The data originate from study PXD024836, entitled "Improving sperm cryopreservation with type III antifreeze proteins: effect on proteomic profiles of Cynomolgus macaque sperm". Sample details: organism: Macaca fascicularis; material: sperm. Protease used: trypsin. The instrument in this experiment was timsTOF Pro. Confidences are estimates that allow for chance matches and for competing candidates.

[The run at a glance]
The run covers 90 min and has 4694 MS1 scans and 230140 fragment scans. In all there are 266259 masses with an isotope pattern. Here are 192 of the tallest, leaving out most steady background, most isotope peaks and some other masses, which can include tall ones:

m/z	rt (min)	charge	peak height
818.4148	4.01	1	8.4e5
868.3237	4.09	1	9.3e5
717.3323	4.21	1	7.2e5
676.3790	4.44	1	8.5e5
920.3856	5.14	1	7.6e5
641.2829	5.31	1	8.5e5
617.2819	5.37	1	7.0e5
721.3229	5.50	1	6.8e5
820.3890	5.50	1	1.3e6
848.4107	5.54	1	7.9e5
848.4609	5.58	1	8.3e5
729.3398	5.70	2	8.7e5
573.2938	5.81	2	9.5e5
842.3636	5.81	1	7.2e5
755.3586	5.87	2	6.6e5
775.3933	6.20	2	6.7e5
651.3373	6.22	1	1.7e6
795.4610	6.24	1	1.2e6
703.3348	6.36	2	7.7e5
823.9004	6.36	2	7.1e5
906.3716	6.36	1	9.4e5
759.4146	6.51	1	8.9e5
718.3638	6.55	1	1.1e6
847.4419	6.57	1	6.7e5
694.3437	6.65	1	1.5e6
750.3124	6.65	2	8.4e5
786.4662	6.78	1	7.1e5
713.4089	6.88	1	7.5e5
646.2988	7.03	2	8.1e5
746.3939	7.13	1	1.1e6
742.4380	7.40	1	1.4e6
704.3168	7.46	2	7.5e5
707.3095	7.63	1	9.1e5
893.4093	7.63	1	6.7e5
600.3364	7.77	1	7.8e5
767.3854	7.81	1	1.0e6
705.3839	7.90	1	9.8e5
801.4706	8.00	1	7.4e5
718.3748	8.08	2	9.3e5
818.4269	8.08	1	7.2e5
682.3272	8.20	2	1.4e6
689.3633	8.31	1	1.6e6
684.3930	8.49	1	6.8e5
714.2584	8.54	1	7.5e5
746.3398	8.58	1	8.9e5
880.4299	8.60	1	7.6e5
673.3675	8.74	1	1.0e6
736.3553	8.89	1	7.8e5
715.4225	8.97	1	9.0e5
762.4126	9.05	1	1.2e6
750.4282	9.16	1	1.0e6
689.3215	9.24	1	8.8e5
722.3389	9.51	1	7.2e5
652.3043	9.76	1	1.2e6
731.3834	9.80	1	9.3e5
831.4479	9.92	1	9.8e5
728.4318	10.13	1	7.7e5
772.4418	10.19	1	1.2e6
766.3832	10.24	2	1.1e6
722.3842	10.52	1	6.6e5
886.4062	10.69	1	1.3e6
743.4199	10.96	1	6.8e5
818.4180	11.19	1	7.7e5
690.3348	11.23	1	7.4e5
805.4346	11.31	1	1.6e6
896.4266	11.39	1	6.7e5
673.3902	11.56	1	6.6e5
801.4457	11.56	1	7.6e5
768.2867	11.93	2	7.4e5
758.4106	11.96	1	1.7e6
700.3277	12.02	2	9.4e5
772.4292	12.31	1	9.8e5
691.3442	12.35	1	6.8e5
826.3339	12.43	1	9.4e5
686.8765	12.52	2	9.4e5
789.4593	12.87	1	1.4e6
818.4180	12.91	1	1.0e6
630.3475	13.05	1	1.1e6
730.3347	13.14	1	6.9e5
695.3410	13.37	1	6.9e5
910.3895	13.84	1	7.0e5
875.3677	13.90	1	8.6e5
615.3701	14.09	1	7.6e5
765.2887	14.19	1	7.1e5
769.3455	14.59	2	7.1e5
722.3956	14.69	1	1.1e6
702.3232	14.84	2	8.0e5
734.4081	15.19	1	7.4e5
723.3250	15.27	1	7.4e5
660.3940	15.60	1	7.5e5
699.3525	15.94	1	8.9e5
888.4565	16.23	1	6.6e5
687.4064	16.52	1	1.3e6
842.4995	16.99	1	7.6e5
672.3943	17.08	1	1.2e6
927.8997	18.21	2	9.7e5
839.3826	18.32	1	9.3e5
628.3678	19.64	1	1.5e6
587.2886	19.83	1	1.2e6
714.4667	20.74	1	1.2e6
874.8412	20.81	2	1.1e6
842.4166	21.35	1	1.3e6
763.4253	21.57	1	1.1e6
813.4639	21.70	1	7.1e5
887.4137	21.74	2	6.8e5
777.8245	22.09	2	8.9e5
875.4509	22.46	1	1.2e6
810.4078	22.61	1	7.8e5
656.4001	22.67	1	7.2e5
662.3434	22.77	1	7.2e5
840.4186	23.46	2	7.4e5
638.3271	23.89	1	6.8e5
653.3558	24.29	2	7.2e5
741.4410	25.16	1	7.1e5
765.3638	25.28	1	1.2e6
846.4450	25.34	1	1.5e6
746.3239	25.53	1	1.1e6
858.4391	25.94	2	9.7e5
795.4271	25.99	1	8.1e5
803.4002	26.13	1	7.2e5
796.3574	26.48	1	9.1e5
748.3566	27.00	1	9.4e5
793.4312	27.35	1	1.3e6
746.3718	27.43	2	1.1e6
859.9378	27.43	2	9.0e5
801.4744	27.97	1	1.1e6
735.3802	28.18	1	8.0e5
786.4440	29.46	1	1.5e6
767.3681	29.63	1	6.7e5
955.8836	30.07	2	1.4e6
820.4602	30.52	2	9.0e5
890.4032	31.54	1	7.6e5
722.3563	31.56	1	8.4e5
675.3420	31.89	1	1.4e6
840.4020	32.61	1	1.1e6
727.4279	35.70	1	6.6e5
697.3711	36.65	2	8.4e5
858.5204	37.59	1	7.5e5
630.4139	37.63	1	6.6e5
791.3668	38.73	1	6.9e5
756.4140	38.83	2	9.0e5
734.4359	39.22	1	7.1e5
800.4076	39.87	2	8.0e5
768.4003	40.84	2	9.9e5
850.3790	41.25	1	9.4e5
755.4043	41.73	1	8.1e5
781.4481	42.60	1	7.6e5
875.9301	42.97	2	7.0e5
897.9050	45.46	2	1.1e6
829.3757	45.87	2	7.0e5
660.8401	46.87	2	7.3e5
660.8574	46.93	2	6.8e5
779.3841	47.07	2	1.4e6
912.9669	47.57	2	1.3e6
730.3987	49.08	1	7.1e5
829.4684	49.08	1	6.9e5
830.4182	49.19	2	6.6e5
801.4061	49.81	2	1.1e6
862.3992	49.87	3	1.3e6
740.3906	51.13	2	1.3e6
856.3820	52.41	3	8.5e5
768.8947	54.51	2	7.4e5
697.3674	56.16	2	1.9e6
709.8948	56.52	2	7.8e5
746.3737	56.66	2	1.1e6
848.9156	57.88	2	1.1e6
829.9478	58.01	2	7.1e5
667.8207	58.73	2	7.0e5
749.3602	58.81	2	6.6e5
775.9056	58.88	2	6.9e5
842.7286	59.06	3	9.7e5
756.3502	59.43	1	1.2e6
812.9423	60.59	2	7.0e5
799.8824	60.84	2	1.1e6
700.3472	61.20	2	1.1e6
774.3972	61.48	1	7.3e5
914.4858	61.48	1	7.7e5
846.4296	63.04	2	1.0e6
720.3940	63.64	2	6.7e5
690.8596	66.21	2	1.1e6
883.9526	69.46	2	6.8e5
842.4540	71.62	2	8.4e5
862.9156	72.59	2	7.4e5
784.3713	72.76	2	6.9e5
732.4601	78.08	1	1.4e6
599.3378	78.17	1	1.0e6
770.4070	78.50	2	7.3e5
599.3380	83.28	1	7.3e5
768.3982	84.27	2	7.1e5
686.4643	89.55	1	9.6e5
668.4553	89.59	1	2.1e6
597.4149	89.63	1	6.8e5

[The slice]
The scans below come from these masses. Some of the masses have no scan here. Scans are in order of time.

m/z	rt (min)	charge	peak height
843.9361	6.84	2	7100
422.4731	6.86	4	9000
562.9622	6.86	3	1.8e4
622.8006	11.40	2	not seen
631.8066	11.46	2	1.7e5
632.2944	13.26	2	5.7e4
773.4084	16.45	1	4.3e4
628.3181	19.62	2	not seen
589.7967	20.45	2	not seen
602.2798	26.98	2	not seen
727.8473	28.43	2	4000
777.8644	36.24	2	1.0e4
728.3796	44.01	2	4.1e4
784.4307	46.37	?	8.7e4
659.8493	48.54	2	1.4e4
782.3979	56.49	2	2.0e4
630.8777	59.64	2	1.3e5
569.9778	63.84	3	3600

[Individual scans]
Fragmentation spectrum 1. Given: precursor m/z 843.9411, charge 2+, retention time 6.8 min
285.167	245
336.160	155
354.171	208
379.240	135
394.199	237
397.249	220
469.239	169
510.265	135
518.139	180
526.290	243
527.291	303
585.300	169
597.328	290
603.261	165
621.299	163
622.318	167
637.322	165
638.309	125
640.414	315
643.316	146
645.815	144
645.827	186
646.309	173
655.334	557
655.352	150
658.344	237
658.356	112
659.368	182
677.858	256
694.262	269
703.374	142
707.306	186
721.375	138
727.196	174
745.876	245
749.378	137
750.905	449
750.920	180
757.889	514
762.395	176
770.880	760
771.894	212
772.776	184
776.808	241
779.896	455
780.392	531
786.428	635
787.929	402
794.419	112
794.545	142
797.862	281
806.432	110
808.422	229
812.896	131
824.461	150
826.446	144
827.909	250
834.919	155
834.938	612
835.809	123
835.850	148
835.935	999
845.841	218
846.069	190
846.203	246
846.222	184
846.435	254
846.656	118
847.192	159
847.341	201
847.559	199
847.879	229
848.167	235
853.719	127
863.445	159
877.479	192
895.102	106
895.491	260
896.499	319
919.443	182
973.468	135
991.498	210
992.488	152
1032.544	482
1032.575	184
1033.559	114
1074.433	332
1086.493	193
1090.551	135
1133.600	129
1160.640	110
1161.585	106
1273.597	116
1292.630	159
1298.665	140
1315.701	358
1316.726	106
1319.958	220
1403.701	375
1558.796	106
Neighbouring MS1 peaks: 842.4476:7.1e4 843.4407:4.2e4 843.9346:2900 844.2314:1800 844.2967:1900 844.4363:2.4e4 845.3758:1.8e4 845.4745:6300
What each peak is:
770.880	b15^2+
786.428	y15^2+
834.938	prec-H2O^2+
655.334	b7
1032.544	y9
1403.701	b14
1315.701	y12
597.328	y5
895.491	y8
526.290	y4
397.249	y3
991.498	b10
354.171	b4-H2O
877.479	y8-H2O
645.827	b13^2+
750.920	y14^2+
762.395	b15-NH3^2+
469.239	b5
637.322	b7-H2O
863.445	b9
824.461	y7
1298.665	y12-NH3
379.240	y3-H2O
973.468	b10-H2O
1090.551	b11
1133.600	a12
638.309	b7-NH3
1273.597	b13-NH3
658.356	y12^2+
806.432	y7-H2O
1161.585	b12
Best match: DAGKPSVHAQVAELHK
Reliability: firm

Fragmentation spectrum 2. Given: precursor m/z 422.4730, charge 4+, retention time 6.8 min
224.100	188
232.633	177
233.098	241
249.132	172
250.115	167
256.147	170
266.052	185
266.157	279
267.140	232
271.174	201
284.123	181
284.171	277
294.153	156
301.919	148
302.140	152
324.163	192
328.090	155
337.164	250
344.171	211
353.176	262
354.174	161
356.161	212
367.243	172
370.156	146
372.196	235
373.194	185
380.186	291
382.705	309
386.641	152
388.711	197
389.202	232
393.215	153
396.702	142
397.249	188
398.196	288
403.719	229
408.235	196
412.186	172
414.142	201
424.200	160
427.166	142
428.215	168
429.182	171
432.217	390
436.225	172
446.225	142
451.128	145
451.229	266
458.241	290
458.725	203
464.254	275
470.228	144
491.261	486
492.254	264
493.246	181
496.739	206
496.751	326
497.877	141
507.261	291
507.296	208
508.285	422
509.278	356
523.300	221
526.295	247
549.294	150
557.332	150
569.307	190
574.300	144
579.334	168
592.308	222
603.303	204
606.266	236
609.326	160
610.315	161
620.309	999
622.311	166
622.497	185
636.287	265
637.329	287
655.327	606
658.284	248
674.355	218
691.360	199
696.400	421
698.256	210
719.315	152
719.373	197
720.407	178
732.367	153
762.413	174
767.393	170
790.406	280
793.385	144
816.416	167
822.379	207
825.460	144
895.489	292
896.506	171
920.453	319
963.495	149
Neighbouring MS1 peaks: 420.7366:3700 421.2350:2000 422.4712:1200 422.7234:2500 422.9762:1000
The same neutral mass as scan 1, at another charge and at about the same time. Shared peaks include scan 1's b7, y3, y4 and y8.
What each peak is:
655.327	b7
508.285	y4-H2O
696.400	y6
432.217	b9^2+
509.278	y4-NH3
895.489	y8
637.329	b7-H2O
266.157	y2-H2O
284.171	y2
451.229	b5-H2O
526.295	y4
267.140	y2-NH3
403.719	y7-H2O^2+
397.249	y3
579.334	y5-H2O
354.174	b4-H2O
396.702	b8^2+
Best match: DAGKPSVHAQVAELHK
Reliability: good

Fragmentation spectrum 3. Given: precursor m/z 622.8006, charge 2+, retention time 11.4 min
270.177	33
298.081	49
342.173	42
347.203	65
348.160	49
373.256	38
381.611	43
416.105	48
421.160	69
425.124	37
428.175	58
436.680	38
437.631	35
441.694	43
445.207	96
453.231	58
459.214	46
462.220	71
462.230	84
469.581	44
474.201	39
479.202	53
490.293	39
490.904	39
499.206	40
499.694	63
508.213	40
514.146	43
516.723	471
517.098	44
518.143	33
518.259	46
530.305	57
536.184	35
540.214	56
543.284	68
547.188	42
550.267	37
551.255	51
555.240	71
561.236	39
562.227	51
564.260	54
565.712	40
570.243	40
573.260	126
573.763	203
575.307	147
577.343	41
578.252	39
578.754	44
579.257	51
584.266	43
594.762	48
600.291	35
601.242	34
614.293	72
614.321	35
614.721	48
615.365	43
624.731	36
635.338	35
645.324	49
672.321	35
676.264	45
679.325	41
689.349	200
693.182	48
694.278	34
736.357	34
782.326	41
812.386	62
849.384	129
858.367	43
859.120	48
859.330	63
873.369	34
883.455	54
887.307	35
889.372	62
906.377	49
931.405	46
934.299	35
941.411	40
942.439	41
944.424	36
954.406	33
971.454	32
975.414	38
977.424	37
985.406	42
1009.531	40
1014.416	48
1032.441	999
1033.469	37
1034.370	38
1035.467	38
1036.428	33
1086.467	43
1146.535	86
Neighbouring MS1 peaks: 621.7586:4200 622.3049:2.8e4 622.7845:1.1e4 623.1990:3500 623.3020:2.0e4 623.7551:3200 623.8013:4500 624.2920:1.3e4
What each peak is:
1032.441	y10
516.723	y10^2+
689.349	y6
575.307	y5
849.384	y7
573.260	y11^2+
445.207	y4-NH3
462.230	y4
614.293	prec-NH3^2+
347.203	y3
889.372	y8-NH3
564.260	y11-H2O^2+
479.202	y9-H2O^2+
1014.416	y10-H2O
508.213	y10-NH3^2+
975.414	y9
672.321	y6-NH3
270.177	b3
Best match: VIGS[Dehydrated]GC[Carbamidomethyl]NLDTAR
Reliability: good

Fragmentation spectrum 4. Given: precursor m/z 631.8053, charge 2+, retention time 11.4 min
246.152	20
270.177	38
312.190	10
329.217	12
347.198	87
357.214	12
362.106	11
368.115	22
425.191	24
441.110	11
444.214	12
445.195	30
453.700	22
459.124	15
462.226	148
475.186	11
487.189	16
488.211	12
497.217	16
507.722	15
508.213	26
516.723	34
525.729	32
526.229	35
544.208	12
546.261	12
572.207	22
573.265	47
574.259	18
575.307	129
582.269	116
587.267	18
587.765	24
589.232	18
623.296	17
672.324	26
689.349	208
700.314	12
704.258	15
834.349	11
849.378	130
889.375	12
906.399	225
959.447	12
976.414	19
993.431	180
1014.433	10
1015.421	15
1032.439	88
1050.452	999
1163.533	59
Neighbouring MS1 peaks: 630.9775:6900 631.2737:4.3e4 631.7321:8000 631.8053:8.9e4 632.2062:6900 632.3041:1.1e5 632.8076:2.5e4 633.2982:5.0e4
Against scan 3, this peptide measures about 18.01 Da heavier. Shared peaks include that scan's b3, y3, y4, y5, y6 and y7. Moved by the same mass, divided by the ion's charge: that scan's y9 to 993.431, y10 to 1050.452, y10^2+ to 525.729, y11^2+ to 582.269.
What each peak is:
1050.452	y10
906.399	y8
689.349	y6
993.431	y9
462.226	y4
849.378	y7
575.307	y5
582.269	y11^2+
1032.439	y10-H2O
347.198	y3
1163.533	y11
573.265	y11-H2O^2+
270.177	b3
526.229	y10^2+ 13C
516.723	y10-H2O^2+
525.729	y10^2+
445.195	y8-NH3^2+
672.324	y6-NH3
425.191	y7^2+
453.700	y8^2+
246.152	y2
574.259	b6
623.296	prec-NH3^2+
497.217	y9^2+
444.214	y4-H2O
889.375	y8-NH3
546.261	a6
488.211	y9-H2O^2+
362.106	internal GSGC[Carbamidomethyl]
Best match: VIGSGC[Carbamidomethyl]NLDTAR
Reliability: firm

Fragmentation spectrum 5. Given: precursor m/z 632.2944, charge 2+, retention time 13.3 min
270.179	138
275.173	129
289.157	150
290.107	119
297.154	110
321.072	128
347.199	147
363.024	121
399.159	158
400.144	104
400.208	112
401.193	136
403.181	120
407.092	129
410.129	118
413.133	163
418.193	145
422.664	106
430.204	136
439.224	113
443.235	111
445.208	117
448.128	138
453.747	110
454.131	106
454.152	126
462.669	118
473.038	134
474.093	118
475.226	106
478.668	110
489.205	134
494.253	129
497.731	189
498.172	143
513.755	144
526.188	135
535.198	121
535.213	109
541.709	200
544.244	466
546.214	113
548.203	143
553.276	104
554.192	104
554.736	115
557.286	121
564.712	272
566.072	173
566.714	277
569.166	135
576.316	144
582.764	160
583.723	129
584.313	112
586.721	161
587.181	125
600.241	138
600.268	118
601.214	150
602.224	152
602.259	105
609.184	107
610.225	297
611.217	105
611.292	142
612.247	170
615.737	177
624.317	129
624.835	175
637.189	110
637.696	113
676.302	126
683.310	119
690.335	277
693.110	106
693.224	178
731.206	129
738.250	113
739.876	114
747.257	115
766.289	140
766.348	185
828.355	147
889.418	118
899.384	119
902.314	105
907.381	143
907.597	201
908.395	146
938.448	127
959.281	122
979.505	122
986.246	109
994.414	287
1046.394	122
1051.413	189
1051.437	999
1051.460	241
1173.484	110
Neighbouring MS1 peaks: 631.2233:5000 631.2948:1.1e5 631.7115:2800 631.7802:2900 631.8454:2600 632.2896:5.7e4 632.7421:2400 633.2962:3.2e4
Relative to scan 4, the neutral mass is about 0.98 Da heavier. The peaks in common include scan 4's b3 and y3. Moved by the same mass, divided by the ion's charge: scan 4's y6 to 690.335, y8 to 907.381, y9 to 994.414, y10 to 1051.437, y11^2+ to 582.764.
What each peak is:
1051.437	y10
994.414	y9
690.335	y6
582.764	y11^2+
347.199	y3
907.381	y8
270.179	b3
899.384	b9-H2O
Best match: VIGSGC[Carbamidomethyl]N[Deamidated]LDTAR
Reliability: good

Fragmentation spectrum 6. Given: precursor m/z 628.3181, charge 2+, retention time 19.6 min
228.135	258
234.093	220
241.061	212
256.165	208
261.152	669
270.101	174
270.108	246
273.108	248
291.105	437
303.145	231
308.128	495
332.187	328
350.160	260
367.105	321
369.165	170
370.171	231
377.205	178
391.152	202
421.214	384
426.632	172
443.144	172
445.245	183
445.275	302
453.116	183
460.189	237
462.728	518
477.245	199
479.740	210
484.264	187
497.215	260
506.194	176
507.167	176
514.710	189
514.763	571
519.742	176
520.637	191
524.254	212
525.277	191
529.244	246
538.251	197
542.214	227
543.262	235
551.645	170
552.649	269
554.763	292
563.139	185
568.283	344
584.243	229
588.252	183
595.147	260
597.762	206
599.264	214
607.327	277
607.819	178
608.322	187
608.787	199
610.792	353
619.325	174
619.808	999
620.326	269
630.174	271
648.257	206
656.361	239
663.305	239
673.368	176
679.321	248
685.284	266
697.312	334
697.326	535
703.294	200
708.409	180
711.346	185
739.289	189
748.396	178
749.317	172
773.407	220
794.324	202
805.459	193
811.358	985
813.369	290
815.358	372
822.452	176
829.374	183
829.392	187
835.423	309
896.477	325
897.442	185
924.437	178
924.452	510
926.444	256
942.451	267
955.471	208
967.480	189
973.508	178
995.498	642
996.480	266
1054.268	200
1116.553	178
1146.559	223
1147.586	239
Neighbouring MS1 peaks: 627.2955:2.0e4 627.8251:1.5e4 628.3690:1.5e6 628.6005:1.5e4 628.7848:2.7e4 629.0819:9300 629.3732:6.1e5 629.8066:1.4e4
What each peak is:
619.808	prec-NH3^2+
811.358	b7
261.152	y2
995.498	b9
697.326	b6
462.728	b8^2+
924.452	b8
308.128	b3
421.214	b4
568.283	b5
332.187	y3
835.423	y7
445.275	y4
679.321	b6-H2O
794.324	b7-NH3
619.325	prec-H2O^2+
Best match: HST[Dehydrated]IFENLANK
Reliability: tentative
Next best: HS[Dehydrated]TIFENLANK (tentative)
Positional isomers that this scan does not fully resolve.

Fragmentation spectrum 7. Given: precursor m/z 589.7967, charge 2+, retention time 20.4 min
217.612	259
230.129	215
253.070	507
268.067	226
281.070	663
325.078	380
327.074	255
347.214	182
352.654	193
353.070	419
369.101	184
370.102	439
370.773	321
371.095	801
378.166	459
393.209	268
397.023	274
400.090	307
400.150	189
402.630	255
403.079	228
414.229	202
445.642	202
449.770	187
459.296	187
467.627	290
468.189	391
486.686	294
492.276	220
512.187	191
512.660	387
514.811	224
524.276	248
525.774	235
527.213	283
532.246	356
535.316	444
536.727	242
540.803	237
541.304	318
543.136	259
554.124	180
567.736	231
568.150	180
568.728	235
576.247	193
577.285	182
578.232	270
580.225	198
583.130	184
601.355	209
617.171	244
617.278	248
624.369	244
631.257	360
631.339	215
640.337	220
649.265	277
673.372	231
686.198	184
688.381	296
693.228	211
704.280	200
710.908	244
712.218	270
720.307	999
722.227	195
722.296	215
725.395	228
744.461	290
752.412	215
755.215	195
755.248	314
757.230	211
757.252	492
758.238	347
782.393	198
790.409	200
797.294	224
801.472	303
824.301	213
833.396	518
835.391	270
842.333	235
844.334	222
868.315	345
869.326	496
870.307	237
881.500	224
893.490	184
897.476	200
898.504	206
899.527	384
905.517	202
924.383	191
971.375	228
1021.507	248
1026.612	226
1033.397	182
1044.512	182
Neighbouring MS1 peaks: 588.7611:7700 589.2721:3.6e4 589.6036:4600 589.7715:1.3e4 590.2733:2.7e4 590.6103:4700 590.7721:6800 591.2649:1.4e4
What each peak is:
720.307	b7
281.070	b2
833.396	b8
253.070	a2
631.257	b6-H2O
801.472	y8
688.381	y7
649.265	b6
578.232	b5
881.500	y9-NH3
601.355	y6
449.770	y9^2+
459.296	y4
Best match: C[Pyro-carbamidomethyl]HPISAALAQK
Reliability: tentative

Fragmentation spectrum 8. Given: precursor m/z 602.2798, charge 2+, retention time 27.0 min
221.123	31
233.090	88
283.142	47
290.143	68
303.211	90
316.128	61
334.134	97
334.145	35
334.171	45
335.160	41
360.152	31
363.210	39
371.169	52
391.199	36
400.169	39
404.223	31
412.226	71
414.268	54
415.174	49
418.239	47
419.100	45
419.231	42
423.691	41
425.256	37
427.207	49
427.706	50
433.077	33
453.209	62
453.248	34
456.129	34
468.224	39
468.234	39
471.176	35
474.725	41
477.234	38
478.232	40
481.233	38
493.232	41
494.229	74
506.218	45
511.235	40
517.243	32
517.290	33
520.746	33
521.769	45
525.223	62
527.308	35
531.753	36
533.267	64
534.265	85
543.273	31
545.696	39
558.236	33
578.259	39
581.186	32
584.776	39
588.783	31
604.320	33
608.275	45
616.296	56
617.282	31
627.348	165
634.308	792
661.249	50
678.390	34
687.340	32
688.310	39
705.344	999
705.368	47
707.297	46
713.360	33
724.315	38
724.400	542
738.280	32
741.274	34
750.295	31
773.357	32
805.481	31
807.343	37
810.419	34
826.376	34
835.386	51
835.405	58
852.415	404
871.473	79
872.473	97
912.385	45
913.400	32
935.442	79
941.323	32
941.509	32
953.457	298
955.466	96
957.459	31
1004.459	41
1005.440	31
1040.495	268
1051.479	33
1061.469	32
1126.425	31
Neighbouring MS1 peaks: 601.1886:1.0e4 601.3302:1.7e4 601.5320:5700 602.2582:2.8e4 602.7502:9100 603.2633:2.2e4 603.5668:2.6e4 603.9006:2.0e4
What each peak is:
705.344	y6
634.308	y5
852.415	y7
953.457	y8
1040.495	y9
303.211	y2
233.090	b2-H2O
935.442	y8-H2O
533.267	y4
616.296	y5-H2O
835.386	y7-NH3
418.239	y3
688.310	y6-NH3
468.234	y8-H2O^2+
477.234	y8^2+
334.145	b3-H2O
520.746	y9^2+
687.340	y6-H2O
617.282	y5-NH3
Best match: YSTFATDDRK
Reliability: firm

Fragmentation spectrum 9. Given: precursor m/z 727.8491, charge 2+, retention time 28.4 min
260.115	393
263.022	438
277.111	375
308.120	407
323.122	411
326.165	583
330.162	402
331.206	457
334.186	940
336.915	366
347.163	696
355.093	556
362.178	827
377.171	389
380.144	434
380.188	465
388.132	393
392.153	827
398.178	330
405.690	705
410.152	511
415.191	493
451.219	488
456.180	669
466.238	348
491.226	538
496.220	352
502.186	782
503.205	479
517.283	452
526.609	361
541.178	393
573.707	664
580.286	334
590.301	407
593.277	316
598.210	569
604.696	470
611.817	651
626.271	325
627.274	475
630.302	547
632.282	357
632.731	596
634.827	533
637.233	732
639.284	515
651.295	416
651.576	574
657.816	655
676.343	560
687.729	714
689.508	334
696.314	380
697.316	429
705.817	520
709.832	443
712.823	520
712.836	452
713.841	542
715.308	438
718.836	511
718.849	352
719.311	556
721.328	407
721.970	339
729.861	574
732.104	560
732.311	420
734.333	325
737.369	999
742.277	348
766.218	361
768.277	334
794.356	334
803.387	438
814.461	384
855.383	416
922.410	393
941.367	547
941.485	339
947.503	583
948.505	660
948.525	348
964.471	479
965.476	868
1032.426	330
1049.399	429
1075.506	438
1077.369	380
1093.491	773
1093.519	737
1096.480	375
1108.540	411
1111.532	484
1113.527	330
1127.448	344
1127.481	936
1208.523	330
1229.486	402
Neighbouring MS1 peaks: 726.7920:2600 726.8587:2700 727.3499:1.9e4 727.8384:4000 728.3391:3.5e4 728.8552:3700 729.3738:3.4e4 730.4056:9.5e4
What each peak is:
334.186	a3
362.178	b3
1093.519	y10
491.226	b4
964.471	y9
380.188	y7-NH3^2+
331.206	y3
517.283	y4
1075.506	y10-H2O
632.282	b12-NH3^2+
718.849	prec-H2O^2+
Best match: [Gln->pyro-Glu]-QHIETSTTGWVGR
Reliability: good

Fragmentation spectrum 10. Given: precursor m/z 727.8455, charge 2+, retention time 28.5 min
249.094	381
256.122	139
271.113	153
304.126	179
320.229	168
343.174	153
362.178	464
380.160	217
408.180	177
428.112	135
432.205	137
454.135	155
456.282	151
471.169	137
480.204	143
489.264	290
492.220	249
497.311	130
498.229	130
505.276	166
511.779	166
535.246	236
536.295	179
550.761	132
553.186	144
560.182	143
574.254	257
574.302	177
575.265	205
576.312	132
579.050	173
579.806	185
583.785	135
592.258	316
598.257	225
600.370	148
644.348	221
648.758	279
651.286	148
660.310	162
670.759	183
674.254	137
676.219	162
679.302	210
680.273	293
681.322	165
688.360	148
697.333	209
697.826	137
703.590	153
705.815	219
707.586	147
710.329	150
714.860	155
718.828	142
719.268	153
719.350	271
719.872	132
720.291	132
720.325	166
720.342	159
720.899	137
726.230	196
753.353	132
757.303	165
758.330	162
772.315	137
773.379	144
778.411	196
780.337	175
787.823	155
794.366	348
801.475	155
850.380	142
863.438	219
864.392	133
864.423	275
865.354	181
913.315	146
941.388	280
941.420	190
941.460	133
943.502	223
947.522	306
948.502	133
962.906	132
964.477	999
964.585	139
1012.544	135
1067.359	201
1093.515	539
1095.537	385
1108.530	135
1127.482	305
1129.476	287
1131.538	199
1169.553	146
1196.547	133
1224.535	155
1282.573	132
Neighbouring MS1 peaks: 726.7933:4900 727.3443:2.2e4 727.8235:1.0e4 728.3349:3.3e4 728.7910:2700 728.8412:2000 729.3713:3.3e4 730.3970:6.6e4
The same precursor as scan 9 and at about the same time. The peaks in common include that scan's b3, y9 and y10.
What each peak is:
964.477	y9
1093.515	y10
362.178	b3
249.094	b2
592.258	b5
719.350	prec-NH3^2+
574.254	b5-H2O
863.438	y8
679.302	b6
574.302	y5
780.337	b7
718.828	prec-H2O^2+
432.205	b8-H2O^2+
Best match: [Gln->pyro-Glu]-QHIETSTTGWVGR
Reliability: firm

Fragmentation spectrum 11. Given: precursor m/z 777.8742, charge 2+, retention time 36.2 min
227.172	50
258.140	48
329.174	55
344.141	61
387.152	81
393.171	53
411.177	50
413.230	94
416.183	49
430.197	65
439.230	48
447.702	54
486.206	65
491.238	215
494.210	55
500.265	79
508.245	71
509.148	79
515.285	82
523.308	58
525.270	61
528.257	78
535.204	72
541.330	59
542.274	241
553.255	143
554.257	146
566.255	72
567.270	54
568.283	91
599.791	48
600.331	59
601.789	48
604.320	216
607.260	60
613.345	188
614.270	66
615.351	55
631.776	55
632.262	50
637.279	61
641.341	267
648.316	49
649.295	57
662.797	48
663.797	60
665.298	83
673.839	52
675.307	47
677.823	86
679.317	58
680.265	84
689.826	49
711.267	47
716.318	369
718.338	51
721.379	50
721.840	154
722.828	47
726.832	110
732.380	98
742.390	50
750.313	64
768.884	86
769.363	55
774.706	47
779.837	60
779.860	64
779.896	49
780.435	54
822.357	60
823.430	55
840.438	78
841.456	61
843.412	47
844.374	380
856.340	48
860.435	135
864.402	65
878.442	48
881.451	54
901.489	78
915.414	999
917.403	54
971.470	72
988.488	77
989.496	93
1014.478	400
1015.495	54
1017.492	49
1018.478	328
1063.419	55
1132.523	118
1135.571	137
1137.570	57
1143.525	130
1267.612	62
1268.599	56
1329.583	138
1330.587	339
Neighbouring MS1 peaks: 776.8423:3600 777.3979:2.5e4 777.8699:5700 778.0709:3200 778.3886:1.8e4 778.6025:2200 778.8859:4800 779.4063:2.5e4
What each peak is:
604.320	y5
491.238	y4
860.435	y7
732.380	y6
989.496	y8 13C
568.283	y9^2+
988.488	y8
566.255	b5
971.470	y8-NH3
843.412	y7-NH3
Best match: SLSMFQQQLEQSK selected as M+1
Reliability: good

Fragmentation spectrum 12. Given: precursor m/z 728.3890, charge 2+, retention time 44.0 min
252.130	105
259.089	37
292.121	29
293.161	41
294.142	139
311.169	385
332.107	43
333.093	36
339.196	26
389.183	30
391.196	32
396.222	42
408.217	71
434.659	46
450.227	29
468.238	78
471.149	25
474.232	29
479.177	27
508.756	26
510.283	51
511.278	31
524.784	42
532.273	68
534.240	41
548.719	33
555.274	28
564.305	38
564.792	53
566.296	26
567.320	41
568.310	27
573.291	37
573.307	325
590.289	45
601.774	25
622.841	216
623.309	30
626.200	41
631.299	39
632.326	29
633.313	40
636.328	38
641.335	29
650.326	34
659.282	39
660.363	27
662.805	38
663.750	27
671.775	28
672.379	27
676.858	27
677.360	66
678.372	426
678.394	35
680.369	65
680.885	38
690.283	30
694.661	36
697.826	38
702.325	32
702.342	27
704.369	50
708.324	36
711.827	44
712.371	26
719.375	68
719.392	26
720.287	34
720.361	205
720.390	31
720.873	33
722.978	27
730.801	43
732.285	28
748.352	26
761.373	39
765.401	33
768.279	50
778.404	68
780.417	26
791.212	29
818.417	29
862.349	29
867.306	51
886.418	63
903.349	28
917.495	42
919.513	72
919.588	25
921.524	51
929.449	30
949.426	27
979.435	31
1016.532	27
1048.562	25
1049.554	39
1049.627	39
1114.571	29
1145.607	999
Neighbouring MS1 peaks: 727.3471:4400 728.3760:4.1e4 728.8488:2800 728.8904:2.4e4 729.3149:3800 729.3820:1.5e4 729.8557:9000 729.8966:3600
What each peak is:
1145.607	y10
678.372	y6
311.169	b3
573.307	y10^2+
622.841	y11^2+
294.142	b3-NH3
468.238	internal PELQ
919.513	y8
408.217	b4
532.273	internal PASYL
778.404	b7
564.792	y10-NH3^2+
510.283	y4
524.784	y9^2+
293.161	b3-H2O
633.313	b6-NH3
761.373	b7-NH3
564.305	y5-NH3
636.328	internal PELQPA
391.196	b4-NH3
929.449	b9-NH3
632.326	b6-H2O
660.363	y6-H2O
339.196	internal LQP
719.392	prec-H2O^2+
1048.562	y9
Best match: NPVPELQPASYLK
Reliability: firm

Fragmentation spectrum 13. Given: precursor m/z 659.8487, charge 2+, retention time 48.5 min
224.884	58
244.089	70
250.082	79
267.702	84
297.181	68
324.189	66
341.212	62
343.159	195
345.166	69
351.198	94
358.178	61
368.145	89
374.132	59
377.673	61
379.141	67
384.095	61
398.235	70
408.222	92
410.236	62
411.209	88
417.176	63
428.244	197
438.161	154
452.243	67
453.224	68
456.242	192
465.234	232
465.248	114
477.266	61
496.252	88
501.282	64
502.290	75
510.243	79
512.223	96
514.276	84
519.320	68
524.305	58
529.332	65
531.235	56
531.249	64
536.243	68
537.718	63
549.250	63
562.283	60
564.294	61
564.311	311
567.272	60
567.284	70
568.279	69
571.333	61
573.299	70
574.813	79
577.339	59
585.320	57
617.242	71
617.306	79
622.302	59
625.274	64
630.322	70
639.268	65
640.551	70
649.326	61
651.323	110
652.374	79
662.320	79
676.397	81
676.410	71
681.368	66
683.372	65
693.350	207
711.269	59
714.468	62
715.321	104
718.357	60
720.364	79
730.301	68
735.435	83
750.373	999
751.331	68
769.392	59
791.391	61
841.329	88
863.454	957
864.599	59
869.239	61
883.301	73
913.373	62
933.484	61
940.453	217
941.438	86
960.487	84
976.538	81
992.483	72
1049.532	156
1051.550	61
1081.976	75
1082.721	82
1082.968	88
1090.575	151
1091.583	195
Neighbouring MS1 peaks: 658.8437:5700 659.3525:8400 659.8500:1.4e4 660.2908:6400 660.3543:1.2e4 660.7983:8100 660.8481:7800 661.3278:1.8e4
What each peak is:
750.373	y8
863.454	y9
564.311	y6
693.350	y7
428.244	a4
343.159	b3
1091.583	y11 13C
456.242	b4
1090.575	y11
465.248	y5
351.198	y3
408.222	y4
976.538	y10
398.235	internal NILG
Best match: VENILGEVGGGFK
Reliability: firm

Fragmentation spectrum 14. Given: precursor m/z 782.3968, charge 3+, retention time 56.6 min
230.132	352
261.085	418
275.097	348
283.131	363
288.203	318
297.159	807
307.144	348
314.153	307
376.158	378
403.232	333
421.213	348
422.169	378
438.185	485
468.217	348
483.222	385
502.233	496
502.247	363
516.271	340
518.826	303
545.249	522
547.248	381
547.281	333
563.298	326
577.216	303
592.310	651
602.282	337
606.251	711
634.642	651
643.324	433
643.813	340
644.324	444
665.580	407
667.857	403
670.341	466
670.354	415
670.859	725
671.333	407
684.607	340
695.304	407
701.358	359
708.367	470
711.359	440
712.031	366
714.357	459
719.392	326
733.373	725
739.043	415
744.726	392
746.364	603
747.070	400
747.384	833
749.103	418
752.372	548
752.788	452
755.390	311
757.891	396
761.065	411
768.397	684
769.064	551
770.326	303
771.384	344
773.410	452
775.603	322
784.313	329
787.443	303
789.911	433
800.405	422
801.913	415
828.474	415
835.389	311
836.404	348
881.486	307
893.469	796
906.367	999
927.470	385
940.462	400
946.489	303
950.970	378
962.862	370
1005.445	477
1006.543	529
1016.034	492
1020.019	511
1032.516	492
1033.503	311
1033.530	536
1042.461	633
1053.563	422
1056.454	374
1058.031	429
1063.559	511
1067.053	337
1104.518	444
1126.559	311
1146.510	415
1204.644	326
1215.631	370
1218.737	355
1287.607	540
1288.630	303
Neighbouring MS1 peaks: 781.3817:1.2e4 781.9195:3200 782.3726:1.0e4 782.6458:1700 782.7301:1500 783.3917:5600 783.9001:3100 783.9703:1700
What each peak is:
906.367	y7
297.159	b3-H2O
606.251	y5
1020.019	b18^2+
1016.034	y17^2+
1005.445	y8
1058.031	y18-NH3^2+
800.405	y14^2+
761.065	prec-CH4SO^3+
376.158	y6-H2O^2+
422.169	y3
950.970	y16-NH3^2+
307.144	y2
643.813	y11^2+
946.489	b8
Best match: NVTIM[Oxidation]K[Carbamyl]SIIPAIVHYSPDC[Carbamidomethyl]K
Reliability: tentative

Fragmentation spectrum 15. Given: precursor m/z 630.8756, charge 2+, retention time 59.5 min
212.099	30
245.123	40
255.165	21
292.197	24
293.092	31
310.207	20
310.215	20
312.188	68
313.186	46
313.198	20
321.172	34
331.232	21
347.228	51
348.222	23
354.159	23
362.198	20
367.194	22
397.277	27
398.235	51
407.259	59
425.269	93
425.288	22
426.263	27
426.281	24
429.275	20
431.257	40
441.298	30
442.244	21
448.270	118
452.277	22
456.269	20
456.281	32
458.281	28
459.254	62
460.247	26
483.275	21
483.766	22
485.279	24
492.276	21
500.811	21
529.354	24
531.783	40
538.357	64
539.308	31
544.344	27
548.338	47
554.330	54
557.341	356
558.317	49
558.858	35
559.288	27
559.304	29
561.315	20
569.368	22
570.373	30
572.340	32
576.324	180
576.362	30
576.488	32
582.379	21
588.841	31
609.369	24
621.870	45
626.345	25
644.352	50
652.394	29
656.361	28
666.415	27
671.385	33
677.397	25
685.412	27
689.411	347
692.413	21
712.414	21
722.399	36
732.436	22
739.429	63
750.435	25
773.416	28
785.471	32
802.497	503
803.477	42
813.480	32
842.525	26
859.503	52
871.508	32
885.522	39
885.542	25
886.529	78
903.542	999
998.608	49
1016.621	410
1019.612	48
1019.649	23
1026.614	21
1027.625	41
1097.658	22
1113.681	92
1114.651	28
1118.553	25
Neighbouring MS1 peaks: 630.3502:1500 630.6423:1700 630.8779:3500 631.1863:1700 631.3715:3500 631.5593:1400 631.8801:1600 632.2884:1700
What each peak is:
903.542	y8
802.497	y7
1016.621	y9
557.341	y10^2+
689.411	y6
576.324	y5
448.270	y4
425.269	internal PITL
1113.681	y10
886.529	y8-NH3
312.188	internal PIT
538.357	internal PITLL
459.254	b4
554.330	b5-H2O
347.228	y3
998.608	y9-H2O
558.317	y5-H2O
548.338	y10-H2O^2+
621.870	prec-H2O^2+
245.123	b2
431.257	y4-NH3
456.281	internal TLLQ
572.340	b5
813.480	b7
785.471	y7-NH3
559.304	y5-NH3
1114.651	b10
666.415	internal PITLLQ
544.344	a5
685.412	b6
885.542	y8-H2O
452.277	y8^2+
Best match: FPITLLQTSLK
Reliability: tentative
Next best: FPITLLQTSIK (tentative)
Mass alone cannot separate the I and L versions.

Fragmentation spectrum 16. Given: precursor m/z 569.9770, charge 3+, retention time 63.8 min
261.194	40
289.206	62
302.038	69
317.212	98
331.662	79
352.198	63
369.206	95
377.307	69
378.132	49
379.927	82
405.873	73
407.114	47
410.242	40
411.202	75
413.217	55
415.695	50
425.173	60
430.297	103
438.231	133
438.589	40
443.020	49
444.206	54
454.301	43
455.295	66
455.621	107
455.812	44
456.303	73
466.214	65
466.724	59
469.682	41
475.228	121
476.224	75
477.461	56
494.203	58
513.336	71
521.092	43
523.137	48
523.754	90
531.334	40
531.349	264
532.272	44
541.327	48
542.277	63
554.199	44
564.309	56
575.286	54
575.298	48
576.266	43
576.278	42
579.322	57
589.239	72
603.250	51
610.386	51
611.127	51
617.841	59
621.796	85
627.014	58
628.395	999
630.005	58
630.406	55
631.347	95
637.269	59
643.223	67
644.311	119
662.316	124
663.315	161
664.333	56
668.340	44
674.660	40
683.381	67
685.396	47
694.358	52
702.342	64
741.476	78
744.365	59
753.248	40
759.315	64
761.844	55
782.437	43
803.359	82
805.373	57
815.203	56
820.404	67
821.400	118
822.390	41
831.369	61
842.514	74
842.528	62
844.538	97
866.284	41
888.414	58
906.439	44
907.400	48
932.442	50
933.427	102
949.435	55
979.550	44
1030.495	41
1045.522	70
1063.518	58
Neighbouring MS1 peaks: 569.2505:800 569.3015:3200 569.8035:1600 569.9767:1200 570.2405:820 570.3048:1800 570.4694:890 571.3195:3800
What each peak is:
628.395	y6
531.349	y5
663.315	b6-NH3
438.231	b4-H2O
662.316	b6-H2O
475.228	b8-H2O^2+
430.297	y4
317.212	y3
369.206	internal PTLG
331.662	b6-H2O^2+
741.476	y7
513.336	y5-H2O
683.381	y12^2+
842.528	y8
617.841	y11-H2O^2+
1063.518	b9-NH3
564.309	prec-NH3^3+
949.435	b8-H2O
610.386	y6-H2O
575.298	b5-H2O
576.278	b5-NH3
Best match: QDVLHSWTIPTLGLK
Reliability: good

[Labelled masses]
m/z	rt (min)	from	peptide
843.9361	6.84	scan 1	DAGKPSVHAQVAELHK
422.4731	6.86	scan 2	DAGKPSVHAQVAELHK
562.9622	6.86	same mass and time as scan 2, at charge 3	DAGKPSVHAQVAELHK
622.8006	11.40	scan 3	VIGS[Dehydrated]GC[Carbamidomethyl]NLDTAR
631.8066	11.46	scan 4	VIGSGC[Carbamidomethyl]NLDTAR
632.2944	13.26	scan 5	VIGSGC[Carbamidomethyl]N[Deamidated]LDTAR
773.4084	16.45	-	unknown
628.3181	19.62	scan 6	HST[Dehydrated]IFENLANK (site uncertain)
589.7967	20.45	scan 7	C[Pyro-carbamidomethyl]HPISAALAQK (only a guess)
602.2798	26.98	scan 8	YSTFATDDRK
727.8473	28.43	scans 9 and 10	[Gln->pyro-Glu]-QHIETSTTGWVGR
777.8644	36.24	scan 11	SLSMFQQQLEQSK selected as M+1
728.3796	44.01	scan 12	NPVPELQPASYLK
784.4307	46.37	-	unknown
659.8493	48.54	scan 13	VENILGEVGGGFK
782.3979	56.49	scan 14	NVTIM[Oxidation]K[Carbamyl]SIIPAIVHYSPDC[Carbamidomethyl]K (only a guess)
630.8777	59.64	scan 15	FPITLLQTSLK (I or L uncertain)
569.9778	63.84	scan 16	QDVLHSWTIPTLGLK